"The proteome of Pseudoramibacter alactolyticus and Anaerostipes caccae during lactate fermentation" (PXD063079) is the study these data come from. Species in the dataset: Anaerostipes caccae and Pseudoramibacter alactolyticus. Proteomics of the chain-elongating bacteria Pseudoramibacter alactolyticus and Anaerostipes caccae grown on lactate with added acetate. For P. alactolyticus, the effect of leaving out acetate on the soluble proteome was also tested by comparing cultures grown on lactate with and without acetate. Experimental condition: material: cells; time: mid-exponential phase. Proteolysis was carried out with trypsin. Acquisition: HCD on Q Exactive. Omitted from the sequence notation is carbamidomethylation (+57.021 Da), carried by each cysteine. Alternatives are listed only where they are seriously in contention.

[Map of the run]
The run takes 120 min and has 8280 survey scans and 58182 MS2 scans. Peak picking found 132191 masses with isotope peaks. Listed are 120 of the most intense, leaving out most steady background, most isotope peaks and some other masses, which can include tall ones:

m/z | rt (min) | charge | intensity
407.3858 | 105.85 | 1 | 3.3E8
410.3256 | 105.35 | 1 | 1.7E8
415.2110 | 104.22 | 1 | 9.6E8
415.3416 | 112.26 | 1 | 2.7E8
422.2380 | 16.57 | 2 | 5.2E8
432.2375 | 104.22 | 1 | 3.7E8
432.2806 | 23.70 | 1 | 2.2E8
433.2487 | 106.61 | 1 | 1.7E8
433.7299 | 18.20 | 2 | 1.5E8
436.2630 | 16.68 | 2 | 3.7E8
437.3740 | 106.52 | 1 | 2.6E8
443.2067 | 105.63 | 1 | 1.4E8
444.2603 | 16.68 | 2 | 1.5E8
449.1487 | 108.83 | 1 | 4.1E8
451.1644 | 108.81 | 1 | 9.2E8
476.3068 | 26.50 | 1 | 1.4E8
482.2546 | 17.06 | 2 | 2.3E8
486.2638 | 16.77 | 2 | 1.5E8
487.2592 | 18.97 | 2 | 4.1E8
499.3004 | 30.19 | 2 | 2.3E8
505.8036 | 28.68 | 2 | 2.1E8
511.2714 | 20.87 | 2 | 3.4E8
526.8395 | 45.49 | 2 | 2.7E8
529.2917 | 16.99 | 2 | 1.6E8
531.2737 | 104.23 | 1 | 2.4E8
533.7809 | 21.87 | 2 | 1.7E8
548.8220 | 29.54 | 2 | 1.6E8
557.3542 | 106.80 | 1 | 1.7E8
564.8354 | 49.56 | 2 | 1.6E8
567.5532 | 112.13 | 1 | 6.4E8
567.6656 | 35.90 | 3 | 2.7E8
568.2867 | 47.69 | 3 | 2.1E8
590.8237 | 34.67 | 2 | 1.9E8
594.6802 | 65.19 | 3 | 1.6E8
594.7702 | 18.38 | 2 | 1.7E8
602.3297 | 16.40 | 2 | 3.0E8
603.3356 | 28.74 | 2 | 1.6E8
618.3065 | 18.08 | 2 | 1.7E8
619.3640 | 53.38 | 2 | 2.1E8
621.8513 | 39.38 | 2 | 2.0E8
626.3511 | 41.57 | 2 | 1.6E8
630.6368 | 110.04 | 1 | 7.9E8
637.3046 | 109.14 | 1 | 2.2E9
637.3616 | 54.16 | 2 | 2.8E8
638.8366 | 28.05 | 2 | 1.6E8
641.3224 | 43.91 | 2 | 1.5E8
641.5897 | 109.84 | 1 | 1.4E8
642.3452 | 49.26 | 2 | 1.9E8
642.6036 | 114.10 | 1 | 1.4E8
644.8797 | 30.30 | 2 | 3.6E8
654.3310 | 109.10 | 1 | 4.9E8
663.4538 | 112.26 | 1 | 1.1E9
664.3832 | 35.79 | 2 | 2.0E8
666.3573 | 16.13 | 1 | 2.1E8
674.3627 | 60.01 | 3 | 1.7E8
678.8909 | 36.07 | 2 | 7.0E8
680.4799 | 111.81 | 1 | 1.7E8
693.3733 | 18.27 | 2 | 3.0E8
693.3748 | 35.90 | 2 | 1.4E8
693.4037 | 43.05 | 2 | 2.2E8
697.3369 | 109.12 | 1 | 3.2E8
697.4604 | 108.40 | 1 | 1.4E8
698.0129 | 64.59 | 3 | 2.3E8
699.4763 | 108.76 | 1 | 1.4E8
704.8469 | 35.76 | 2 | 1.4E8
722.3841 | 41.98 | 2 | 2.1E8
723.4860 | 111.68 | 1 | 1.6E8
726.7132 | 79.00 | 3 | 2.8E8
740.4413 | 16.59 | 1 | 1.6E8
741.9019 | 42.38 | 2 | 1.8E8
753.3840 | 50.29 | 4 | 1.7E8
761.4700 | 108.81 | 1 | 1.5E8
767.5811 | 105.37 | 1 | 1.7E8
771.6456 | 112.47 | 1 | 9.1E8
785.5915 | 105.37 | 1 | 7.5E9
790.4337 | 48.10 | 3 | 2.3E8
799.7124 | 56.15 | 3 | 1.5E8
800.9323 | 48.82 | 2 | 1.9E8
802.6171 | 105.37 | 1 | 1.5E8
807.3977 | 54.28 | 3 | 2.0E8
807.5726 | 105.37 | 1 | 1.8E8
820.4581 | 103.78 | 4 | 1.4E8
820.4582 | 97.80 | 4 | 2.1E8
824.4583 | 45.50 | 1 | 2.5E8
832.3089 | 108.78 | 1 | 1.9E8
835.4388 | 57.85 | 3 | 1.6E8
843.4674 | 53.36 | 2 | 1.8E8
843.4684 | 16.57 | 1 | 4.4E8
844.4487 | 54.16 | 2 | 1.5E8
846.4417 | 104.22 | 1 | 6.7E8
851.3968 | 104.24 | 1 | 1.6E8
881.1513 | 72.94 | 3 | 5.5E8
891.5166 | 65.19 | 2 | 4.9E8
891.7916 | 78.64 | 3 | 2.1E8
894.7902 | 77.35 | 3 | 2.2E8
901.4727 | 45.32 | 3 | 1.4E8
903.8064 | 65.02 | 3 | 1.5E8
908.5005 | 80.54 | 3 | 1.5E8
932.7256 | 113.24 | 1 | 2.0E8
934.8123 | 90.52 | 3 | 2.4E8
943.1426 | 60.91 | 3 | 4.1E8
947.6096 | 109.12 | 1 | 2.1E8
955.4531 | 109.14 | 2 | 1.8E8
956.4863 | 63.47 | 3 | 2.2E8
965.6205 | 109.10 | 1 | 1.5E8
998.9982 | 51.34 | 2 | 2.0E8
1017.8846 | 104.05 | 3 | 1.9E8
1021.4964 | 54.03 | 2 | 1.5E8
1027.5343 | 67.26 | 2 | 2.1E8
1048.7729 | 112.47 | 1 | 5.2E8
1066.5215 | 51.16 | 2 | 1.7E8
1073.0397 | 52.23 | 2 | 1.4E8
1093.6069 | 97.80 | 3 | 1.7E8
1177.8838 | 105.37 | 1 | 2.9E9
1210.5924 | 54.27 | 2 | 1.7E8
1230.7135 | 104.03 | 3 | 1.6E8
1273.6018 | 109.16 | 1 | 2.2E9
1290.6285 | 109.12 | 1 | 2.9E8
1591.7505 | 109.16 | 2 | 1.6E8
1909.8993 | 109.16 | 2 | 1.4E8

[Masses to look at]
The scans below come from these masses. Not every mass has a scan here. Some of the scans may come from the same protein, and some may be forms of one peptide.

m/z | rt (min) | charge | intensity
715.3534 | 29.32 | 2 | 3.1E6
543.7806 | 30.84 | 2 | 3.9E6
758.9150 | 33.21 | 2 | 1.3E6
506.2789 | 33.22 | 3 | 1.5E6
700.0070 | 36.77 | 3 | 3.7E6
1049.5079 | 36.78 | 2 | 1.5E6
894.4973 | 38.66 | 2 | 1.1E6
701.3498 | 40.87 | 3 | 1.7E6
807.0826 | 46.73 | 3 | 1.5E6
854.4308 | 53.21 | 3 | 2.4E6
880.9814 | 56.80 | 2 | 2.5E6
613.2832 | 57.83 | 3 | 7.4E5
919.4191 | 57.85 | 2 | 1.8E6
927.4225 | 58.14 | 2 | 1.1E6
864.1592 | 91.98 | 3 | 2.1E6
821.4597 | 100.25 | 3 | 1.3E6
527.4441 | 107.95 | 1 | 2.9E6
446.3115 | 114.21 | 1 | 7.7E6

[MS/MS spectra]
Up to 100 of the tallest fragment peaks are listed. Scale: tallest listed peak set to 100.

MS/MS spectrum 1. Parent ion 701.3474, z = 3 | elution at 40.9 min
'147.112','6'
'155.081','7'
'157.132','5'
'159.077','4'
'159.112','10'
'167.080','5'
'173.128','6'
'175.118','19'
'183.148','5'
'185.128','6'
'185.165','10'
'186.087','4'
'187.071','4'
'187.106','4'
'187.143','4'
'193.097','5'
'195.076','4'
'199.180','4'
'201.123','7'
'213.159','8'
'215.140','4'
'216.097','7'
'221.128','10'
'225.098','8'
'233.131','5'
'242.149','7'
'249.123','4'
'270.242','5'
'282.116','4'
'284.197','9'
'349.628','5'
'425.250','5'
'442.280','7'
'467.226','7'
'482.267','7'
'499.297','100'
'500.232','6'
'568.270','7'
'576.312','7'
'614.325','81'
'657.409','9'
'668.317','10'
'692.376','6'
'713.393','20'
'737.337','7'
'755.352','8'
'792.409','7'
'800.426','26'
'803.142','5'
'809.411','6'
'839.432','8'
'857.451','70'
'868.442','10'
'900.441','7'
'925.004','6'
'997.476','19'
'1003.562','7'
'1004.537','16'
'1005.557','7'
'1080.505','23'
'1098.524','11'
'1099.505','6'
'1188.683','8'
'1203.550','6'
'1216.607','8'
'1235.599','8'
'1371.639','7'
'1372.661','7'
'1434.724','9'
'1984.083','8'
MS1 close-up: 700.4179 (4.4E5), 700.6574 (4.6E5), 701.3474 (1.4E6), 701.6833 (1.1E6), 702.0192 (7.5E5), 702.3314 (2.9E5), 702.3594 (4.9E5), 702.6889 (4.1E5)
Interpreted peaks: 175.118: y1; 442.280: y4; 499.297: y5; 614.325: y6; 713.393: y7; 800.426: y8; 857.451: y9; 1434.724: y14; 159.077: b2; 668.317: b7; 755.352: b8; 868.442: b9; 997.476: b10; 1098.524: b11; 425.250: y4-NH3; 482.267: y5-NH3; 839.432: y9-H2O; 1216.607: y12-H2O; 737.337: b8-H2O; 1080.505: b11-H2O; 1371.639: b14-H2O; 155.081: GP internal; 157.132: AI-CO internal; 159.112: SV-CO internal; 173.128: SI-CO internal; 185.128: AI internal; 187.106: SV internal; 201.123: SI internal; 221.128: TF-CO internal; 225.098: HS internal; 242.149: GAI internal; 249.123: TF internal; 467.226: HSIE internal
ID: GTMGAIHSIETFGSVDGPGIR (confidence 0.99)

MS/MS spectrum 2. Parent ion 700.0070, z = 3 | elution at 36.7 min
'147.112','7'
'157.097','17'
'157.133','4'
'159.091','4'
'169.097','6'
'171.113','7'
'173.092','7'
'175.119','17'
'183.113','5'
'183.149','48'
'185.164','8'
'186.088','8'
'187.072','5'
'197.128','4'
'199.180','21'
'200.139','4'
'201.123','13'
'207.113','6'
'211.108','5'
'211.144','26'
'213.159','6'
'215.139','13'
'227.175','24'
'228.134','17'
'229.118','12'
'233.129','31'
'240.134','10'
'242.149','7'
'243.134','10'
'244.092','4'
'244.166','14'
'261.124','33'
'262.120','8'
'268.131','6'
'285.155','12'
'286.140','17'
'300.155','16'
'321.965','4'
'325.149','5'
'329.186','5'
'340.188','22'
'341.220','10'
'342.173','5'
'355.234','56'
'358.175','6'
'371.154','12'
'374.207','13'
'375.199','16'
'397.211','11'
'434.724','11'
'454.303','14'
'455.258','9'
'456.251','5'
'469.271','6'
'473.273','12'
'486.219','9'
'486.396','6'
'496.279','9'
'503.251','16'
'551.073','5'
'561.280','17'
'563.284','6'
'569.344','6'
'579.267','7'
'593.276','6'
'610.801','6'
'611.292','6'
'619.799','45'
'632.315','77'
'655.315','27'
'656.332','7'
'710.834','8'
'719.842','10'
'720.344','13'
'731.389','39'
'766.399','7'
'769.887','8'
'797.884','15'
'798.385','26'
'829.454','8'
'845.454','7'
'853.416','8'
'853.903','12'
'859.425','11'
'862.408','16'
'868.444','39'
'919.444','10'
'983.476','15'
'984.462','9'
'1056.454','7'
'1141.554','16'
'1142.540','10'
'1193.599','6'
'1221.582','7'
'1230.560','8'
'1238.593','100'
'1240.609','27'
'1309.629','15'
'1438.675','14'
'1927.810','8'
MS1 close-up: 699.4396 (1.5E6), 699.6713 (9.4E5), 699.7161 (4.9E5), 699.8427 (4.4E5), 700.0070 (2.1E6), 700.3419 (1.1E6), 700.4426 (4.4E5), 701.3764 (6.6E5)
Interpreted peaks: 175.119: y1; 375.199: y3; 561.280: y4; 632.315: y5; 731.389: y6; 868.444: y7; 434.724: y7 2+; 983.476: y8; 1238.593: y11; 619.799: y11 2+; 1309.629: y12; 655.315: y12 2+; 1438.675: y13; 719.842: y13 2+; 797.884: y15 2+; 862.408: y16 2+; 261.124: b2; 374.207: b3; 503.251: b4; 859.425: b8; 358.175: y3-NH3; 610.801: y11-H2O 2+; 611.292: y11-NH3 2+; 710.834: y13-H2O 2+; 233.129: a2; 157.097: GV internal; 169.097: AP internal; 171.113: VA internal; 183.149: PL-CO internal; 187.072: EG internal; 201.123: VE-CO internal; 211.108: VE-H2O internal; 211.144: PL internal; 215.139: LE-CO internal; 229.118: VE internal; 243.134: LE internal; 268.131: EGV-H2O internal; 286.140: EGV internal; 300.155: LEG internal; 340.188: PLE internal; 371.154: PSAD internal; 397.211: PLEG internal; 496.279: PLEGV internal; 159.091: Imm-W; 720.344: y13 2+ isotope; 798.385: y15 2+ isotope
ID: YPLEGVEAPSADHVAWAER via the M+1 peak (confidence 0.99)

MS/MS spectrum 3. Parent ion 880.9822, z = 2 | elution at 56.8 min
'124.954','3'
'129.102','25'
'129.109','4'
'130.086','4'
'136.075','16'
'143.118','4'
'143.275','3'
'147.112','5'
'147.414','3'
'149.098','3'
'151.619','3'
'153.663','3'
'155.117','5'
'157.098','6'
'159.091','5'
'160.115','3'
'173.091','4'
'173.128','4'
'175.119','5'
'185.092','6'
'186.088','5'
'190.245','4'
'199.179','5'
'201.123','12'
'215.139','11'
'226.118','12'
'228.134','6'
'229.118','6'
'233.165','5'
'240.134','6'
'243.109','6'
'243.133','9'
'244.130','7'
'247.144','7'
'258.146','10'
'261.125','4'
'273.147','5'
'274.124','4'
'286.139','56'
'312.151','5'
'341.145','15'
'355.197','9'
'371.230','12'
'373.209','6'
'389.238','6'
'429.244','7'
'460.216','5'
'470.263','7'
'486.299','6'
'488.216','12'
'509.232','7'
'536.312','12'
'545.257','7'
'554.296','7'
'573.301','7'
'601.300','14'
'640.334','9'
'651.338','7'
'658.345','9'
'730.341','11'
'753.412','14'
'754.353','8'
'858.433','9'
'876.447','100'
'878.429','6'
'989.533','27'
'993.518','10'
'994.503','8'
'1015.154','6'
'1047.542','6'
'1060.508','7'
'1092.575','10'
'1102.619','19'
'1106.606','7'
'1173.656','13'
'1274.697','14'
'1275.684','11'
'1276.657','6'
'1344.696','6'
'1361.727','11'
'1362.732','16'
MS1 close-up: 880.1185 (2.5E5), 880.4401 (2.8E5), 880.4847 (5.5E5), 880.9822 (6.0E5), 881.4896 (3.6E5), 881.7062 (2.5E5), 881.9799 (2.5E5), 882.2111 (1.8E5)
Interpreted peaks: 147.112: y1; 389.238: y3; 536.312: y4; 651.338: y5; 876.447: y7; 989.533: y8; 1102.619: y9; 1173.656: y10; 1274.697: y11; 1361.727: y12; 286.139: b3; 658.345: b7; 129.102: y1-H2O; 130.086: y1-NH3; 371.230: y3-H2O; 858.433: y7-H2O; 1344.696: y12-NH3; 640.334: b7-H2O; 753.412: b8-H2O; 1092.575: b11-NH3; 143.118: a2; 258.146: a3; 173.091: TA internal; 173.128: LS-CO internal; 201.123: LS internal; 215.139: LE-CO internal; 226.118: PQ internal; 229.118: DL internal; 243.133: LE internal; 341.145: PQD internal; 373.209: LSTA internal; 488.216: PQDF internal; 601.300: PQDFL internal; 730.341: PQDFLE internal; 1362.732: y12 isotope
ID: IGDLSTALLPQDFLEK via the M+1 peak (confidence 0.99)

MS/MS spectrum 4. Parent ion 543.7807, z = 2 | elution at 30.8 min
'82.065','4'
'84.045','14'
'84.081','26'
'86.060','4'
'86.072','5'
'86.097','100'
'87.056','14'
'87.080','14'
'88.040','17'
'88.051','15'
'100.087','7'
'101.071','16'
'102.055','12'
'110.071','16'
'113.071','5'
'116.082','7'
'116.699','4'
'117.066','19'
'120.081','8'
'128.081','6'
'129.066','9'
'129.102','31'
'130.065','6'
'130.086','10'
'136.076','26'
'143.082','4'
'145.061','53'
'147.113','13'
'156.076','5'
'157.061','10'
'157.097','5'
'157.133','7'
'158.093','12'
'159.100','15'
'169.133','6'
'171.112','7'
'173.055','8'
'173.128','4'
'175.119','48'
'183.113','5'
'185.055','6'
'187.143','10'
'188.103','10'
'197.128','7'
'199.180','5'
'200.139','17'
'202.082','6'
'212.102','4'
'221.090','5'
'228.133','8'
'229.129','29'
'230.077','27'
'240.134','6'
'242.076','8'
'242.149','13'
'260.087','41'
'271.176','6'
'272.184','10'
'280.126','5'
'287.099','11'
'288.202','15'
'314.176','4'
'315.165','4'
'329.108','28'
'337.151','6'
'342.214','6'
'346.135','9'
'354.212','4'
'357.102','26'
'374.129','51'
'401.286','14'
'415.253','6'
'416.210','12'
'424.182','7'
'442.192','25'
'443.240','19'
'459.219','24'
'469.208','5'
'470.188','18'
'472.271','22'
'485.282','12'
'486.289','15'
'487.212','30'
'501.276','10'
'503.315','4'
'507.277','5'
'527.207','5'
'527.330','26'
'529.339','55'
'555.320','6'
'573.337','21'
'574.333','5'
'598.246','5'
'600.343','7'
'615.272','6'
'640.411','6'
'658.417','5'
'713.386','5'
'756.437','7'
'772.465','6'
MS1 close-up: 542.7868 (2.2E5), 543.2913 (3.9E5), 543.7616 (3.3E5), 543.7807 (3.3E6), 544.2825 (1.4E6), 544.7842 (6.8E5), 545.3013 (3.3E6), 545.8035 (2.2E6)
Interpreted peaks: no ion series assigned
ID: no confident match

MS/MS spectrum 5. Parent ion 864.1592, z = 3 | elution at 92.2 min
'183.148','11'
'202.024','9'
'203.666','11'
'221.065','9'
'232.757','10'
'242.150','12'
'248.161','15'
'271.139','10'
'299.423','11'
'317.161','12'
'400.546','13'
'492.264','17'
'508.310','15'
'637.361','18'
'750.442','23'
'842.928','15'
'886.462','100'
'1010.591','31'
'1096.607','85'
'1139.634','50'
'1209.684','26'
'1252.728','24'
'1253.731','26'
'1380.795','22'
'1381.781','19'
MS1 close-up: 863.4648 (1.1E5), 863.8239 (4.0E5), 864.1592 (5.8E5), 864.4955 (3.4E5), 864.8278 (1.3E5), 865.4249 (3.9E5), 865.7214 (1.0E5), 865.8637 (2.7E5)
Interpreted peaks: 248.161: y2; 508.310: y4; 637.361: y5; 750.442: y6; 1010.591: y8; 1139.634: y9; 1252.728: y10; 1380.795: y11; 886.462: b10; 492.264: b11 2+; 1096.607: b12; 1209.684: b13; 242.150: LQ internal; 1253.731: y10 isotope
ID: KGGITVSGGEPLLQIEFLLELFTK via the M+1 peak (confidence 0.90)

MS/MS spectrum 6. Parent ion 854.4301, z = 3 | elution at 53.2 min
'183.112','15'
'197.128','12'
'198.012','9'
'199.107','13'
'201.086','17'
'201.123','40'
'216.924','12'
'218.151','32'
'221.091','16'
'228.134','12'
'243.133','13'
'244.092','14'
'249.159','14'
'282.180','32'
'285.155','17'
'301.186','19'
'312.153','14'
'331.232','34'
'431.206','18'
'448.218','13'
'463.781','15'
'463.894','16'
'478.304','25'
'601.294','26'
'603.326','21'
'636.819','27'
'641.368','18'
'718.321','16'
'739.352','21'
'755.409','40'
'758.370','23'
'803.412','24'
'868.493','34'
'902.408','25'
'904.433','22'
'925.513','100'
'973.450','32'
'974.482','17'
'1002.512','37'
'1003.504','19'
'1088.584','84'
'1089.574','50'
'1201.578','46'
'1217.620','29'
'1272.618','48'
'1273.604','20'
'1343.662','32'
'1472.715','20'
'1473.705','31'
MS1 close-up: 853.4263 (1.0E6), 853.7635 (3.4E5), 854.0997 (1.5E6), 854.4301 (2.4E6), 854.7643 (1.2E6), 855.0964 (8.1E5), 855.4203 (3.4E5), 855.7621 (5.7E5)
Interpreted peaks: 218.151: y2; 331.232: y3; 478.304: y4; 641.368: y5; 755.409: y6; 868.493: y7; 925.513: y8; 1088.584: y9; 1217.620: y10; 201.123: b2; 758.370: b7; 1201.578: b11; 601.294: b11 2+; 1272.618: b12; 636.819: b12 2+; 1343.662: b13; 1472.715: b14; 183.112: b2-H2O; 282.180: b3-H2O; 201.086: AE internal; 221.091: YG internal; 228.134: NL internal; 285.155: GLN internal; 448.218: YGLN internal
ID: ISVYSAHTNLDAAEYGLNYFIAK via the M+1 peak (confidence 0.99)

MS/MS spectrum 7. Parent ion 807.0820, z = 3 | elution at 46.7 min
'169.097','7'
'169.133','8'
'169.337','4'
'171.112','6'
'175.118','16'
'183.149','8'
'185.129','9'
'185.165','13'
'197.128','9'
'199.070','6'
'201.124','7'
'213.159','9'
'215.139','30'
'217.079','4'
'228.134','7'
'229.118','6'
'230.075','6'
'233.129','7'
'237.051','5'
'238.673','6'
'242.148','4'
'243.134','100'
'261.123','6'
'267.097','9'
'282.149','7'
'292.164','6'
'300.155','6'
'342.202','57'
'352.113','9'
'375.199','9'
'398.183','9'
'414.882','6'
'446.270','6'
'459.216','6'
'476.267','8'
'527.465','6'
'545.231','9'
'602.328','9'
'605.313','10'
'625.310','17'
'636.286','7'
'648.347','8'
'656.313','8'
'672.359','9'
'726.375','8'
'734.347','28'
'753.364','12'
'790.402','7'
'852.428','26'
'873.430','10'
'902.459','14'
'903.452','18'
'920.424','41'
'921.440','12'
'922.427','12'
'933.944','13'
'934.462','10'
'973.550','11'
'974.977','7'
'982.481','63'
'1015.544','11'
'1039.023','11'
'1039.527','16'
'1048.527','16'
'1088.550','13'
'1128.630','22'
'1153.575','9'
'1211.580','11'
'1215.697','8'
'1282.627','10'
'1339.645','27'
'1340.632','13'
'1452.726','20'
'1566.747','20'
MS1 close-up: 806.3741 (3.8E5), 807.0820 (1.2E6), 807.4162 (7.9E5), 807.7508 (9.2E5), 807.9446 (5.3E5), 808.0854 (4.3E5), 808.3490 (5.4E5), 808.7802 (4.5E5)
Interpreted peaks: 175.118: y1; 476.267: y4; 605.313: y5; 734.347: y6; 920.424: y7; 1048.527: y8; 1211.580: y9; 1282.627: y10; 1339.645: y11; 1452.726: y12; 1566.747: y13; 852.428: y14 2+; 933.944: y15 2+; 982.481: y16 2+; 1039.023: y17 2+; 1088.550: y18 2+; 243.134: b2; 342.202: b3; 215.139: a2; 171.112: LG internal; 185.165: VL-CO internal; 201.124: EV-CO internal; 213.159: VL internal; 228.134: NL internal; 229.118: EV internal; 233.129: PY-CO internal; 242.148: LGA internal; 261.123: PY internal; 292.164: YK internal; 300.155: ELG internal; 398.183: PYH internal; 625.310: PYHNL internal; 1039.527: y17 2+ isotope
ID: IEVLPYHNLGAYKWEELGMR via the M+1 peak (confidence 0.99)

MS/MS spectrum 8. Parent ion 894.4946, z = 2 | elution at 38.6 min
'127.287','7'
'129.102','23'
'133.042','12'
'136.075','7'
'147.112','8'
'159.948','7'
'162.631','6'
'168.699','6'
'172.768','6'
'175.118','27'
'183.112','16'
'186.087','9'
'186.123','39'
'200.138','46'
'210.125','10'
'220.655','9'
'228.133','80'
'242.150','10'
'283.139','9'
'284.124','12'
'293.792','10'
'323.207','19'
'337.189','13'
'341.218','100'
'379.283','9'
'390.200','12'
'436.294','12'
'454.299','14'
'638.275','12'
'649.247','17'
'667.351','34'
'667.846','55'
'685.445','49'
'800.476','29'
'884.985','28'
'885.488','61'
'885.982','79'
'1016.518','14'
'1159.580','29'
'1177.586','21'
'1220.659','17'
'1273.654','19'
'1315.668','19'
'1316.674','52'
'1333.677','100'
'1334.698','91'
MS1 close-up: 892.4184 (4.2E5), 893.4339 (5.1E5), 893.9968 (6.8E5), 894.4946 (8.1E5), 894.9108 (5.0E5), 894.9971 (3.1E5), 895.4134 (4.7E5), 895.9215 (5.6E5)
Interpreted peaks: 175.118: y1; 685.445: y6; 800.476: y7; 1333.677: y12; 667.351: y12 2+; 228.133: b2; 341.218: b3; 454.299: b4; 1315.668: y12-H2O; 1316.674: y12-NH3; 210.125: b2-H2O; 323.207: b3-H2O; 436.294: b4-H2O; 200.138: a2; 884.985: precursor-H2O 2+; 885.488: precursor-NH3 2+; 242.150: VAA internal; 649.247: PGYTDD internal; 136.075: Imm-Y
ID: QVLIPGYTDDVAALRR via the M+1 peak (confidence 0.90)

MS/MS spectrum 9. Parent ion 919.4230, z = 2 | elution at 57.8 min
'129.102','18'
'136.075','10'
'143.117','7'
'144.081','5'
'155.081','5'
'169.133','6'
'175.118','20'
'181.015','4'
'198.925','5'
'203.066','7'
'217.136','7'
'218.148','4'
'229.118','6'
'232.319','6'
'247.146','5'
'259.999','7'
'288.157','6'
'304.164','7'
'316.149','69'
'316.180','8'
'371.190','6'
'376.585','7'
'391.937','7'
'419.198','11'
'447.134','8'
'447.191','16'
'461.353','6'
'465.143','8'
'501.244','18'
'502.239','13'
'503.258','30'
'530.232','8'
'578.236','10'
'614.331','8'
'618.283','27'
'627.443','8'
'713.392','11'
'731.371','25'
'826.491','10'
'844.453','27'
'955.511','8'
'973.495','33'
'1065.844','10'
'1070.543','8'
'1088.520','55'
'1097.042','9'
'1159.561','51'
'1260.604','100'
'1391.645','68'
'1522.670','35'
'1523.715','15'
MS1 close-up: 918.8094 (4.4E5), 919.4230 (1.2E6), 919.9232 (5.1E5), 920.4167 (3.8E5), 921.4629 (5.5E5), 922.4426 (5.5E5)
Interpreted peaks: 175.118: y1; 304.164: y2; 503.258: y4; 618.283: y5; 731.371: y6; 844.453: y7; 973.495: y8; 1088.520: y9; 1159.561: y10; 1260.604: y11; 1391.645: y12; 1522.670: y13; 203.066: b2; 316.149: b3; 447.191: b4; 578.236: b5; 288.157: a3; 419.198: a4; 229.118: DI internal
ID: SDIMMTADELLDQAER (confidence 0.99)

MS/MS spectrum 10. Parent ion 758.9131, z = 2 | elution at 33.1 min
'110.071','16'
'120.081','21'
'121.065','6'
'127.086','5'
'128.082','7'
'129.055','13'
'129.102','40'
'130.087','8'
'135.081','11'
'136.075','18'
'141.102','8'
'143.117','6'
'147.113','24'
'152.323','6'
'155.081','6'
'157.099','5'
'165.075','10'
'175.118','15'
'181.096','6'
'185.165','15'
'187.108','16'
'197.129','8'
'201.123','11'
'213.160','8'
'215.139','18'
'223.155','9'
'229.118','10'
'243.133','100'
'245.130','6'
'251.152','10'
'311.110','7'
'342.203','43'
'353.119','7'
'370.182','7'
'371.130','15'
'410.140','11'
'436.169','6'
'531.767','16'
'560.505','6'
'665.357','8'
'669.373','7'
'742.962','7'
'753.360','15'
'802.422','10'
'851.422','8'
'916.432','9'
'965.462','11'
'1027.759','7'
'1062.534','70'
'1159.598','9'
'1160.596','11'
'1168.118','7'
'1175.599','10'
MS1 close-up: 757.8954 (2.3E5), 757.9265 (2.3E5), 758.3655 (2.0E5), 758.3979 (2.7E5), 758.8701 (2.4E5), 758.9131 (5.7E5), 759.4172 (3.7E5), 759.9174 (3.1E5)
Interpreted peaks: 147.113: y1; 665.357: y6; 802.422: y7; 1062.534: y9; 531.767: y9 2+; 1175.599: y10; 243.133: b2; 342.203: b3; 129.102: y1-H2O; 130.087: y1-NH3; 215.139: a2; 185.165: VL-CO internal; 201.123: EV-CO internal; 213.160: VL internal; 229.118: EV internal; 110.071: Imm-H; 136.075: Imm-Y
ID: IEVLPYHNLGAYK (confidence 0.99)

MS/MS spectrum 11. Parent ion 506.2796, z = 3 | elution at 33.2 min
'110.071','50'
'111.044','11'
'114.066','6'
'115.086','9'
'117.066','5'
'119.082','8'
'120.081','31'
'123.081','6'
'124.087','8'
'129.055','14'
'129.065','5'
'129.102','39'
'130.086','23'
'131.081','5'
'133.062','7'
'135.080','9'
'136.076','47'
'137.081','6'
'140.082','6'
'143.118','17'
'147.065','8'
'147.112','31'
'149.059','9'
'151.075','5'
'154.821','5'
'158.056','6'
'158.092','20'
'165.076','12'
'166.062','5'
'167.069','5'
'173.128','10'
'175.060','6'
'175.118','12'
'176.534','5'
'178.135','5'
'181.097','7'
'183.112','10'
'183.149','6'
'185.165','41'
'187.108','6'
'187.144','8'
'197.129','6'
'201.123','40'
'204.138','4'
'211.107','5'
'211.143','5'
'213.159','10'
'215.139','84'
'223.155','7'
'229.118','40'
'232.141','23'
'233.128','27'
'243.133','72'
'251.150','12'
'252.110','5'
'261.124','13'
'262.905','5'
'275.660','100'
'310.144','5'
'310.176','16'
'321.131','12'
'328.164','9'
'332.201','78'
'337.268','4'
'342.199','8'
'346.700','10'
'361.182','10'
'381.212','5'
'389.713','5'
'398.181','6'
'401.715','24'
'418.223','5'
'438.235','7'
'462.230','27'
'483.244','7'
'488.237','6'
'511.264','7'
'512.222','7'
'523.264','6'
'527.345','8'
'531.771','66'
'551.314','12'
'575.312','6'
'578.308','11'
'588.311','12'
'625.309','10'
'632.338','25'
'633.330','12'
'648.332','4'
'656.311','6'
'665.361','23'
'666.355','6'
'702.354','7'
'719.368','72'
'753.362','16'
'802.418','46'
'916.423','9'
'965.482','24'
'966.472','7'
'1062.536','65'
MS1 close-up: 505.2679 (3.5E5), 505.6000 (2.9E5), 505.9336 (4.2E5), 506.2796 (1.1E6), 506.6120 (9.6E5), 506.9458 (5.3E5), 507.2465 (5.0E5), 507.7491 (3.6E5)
The same neutral mass as scan 10, at another charge and at about the same time. Recurring here: scan 10's b2, b3, y1, y6, y7, y9 and y9 2+.
Interpreted peaks: 147.112: y1; 310.176: y2; 381.212: y3; 438.235: y4; 551.314: y5; 665.361: y6; 802.418: y7; 401.715: y7 2+; 965.482: y8; 483.244: y8 2+; 1062.536: y9; 531.771: y9 2+; 588.311: y10 2+; 243.133: b2; 342.199: b3; 129.102: y1-H2O; 130.086: y1-NH3; 211.107: y4-NH3 2+; 648.332: y6-NH3; 523.264: y9-NH3 2+; 215.139: a2; 398.181: PYH internal; 511.264: LPYH internal; 512.222: PYHN internal; 625.309: PYHNL internal; 110.071: Imm-H; 136.076: Imm-Y; 137.081: Imm-Y isotope
ID: IEVLPYHNLGAYK (confidence 0.99)

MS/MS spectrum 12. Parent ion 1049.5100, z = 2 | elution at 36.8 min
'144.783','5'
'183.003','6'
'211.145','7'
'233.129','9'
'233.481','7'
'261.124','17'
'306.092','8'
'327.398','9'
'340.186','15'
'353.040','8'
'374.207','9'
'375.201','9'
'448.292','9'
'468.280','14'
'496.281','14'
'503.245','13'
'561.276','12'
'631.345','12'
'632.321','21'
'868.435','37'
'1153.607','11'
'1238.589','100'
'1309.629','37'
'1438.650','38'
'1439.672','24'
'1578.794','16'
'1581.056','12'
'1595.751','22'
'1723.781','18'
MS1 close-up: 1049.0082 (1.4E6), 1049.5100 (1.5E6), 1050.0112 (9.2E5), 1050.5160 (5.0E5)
Interpreted peaks: 375.201: y3; 561.276: y4; 632.321: y5; 868.435: y7; 1238.589: y11; 1309.629: y12; 1438.650: y13; 1723.781: y16; 261.124: b2; 374.207: b3; 503.245: b4; 233.129: a2; 211.145: PL internal; 340.186: PLE internal
ID: YPLEGVEAPSADHVAWAER via the M+1 peak (confidence 0.99)

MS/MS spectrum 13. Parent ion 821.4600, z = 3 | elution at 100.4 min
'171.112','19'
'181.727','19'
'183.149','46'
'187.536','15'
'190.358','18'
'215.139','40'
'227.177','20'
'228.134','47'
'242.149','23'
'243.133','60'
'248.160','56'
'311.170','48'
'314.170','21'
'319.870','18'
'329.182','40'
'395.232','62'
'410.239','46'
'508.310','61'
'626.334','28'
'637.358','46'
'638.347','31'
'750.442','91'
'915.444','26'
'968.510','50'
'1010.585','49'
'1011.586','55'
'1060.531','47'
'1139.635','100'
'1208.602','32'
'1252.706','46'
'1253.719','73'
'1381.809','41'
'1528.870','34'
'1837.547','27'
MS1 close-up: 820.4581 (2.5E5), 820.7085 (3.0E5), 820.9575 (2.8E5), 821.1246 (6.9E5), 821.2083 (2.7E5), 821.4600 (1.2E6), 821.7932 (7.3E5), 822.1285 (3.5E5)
Interpreted peaks: 248.160: y2; 395.232: y3; 508.310: y4; 637.358: y5; 750.442: y6; 1010.585: y8; 1139.635: y9; 1252.706: y10; 228.134: b3; 329.182: b4; 968.510: b11; 311.170: b4-H2O; 410.239: b5-H2O; 171.112: GI internal; 215.139: IT internal; 227.177: LL internal; 242.149: LQ internal; 243.133: IE internal; 1011.586: y8 isotope; 1253.719: y10 isotope
ID: GGITVSGGEPLLQIEFLLELFTK via the M+1 peak (confidence 0.99)

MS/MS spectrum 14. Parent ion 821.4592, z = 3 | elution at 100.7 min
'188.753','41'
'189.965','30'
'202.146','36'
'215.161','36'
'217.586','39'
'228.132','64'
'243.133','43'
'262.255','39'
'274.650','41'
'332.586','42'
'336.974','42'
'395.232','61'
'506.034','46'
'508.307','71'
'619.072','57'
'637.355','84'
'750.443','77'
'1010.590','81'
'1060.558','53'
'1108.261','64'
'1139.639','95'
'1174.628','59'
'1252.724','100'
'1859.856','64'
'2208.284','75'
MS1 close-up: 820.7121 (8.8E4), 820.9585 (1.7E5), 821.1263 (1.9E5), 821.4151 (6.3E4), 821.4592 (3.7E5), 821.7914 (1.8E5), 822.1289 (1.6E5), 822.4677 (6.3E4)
Interpreted peaks: 395.232: y3; 508.307: y4; 637.355: y5; 750.443: y6; 1010.590: y8; 1139.639: y9; 1252.724: y10; 228.132: b3; 243.133: IE internal
ID: GGITVSGGEPLLQIEFLLELFTK via the M+1 peak (confidence 0.90)

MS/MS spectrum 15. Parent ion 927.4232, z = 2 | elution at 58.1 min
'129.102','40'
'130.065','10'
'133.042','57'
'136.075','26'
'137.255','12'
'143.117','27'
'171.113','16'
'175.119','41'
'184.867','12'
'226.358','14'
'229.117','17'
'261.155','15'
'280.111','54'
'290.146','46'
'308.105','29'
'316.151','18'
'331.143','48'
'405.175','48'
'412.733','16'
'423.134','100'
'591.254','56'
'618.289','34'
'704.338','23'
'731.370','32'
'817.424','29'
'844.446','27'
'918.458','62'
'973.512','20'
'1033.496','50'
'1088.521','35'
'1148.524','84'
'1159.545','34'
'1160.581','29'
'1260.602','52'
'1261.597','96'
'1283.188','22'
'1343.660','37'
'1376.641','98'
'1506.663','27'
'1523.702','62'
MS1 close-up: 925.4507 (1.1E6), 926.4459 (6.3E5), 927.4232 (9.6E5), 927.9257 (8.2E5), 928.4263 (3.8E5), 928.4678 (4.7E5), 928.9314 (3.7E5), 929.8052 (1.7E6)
Against scan 9, this peptide measures about 16.00 Da heavier. The peaks in common include scan 9's y1, y5, y6, y7, y8, y9, y10 and y11.
Interpreted peaks: 175.119: y1; 618.289: y5; 731.370: y6; 844.446: y7; 973.512: y8; 1088.521: y9; 1159.545: y10; 1260.602: y11; 704.338: y12 2+; 316.151: b3
ID: SDIMM(+15.99)TADELLDQAER (confidence 0.65); SDIM(+15.99)MTADELLDQAER (confidence 0.25)
The doubt is over which residue is modified.

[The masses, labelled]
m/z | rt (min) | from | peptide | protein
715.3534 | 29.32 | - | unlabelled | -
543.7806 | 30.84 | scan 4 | unlabelled | -
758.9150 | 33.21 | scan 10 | IEVLPYHNLGAYK | pflA
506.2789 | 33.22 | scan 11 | IEVLPYHNLGAYK | pflA
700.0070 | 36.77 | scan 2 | YPLEGVEAPSADHVAWAER via the M+1 peak | pflA
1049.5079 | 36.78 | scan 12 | YPLEGVEAPSADHVAWAER via the M+1 peak | pflA
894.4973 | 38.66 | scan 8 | QVLIPGYTDDVAALRR via the M+1 peak | pflA
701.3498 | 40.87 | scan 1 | GTMGAIHSIETFGSVDGPGIR | pflA
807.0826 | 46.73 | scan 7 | IEVLPYHNLGAYKWEELGMR via the M+1 peak | pflA
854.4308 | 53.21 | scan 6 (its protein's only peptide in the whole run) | ISVYSAHTNLDAAEYGLNYFIAK via the M+1 peak | GTP cyclohydrolase 1 type 2 homolog (E6MF41) (rests on one peptide)
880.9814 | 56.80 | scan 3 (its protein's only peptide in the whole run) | IGDLSTALLPQDFLEK via the M+1 peak | GTP cyclohydrolase 1 type 2 homolog (E6MF41) (rests on one peptide)
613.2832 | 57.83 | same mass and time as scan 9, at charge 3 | SDIMMTADELLDQAER | pflA
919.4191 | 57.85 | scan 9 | SDIMMTADELLDQAER | pflA
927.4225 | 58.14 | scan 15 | SDIMM(+15.99)TADELLDQAER (site uncertain) | pflA
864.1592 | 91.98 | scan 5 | KGGITVSGGEPLLQIEFLLELFTK via the M+1 peak | pflA
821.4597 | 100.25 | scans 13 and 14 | GGITVSGGEPLLQIEFLLELFTK via the M+1 peak | pflA
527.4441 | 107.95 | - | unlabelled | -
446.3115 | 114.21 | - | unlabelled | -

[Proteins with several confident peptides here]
- Scans 1, 2, 5, 7, 8, 9, 10, 11, 12, 13, 14 and 15: 8 peptides of Pyruvate formate-lyase-activating enzyme (pflA, E6MHQ7). These scans cover residues 2-22, 47-62, 70-93, 171-186 and 200-238 of its 246 residues.
- Scans 3 and 6: 2 peptides of GTP cyclohydrolase 1 type 2 homolog (HMP0721_0624, E6MF41). These scans cover residues 101-123 and 254-269 of its 376 residues.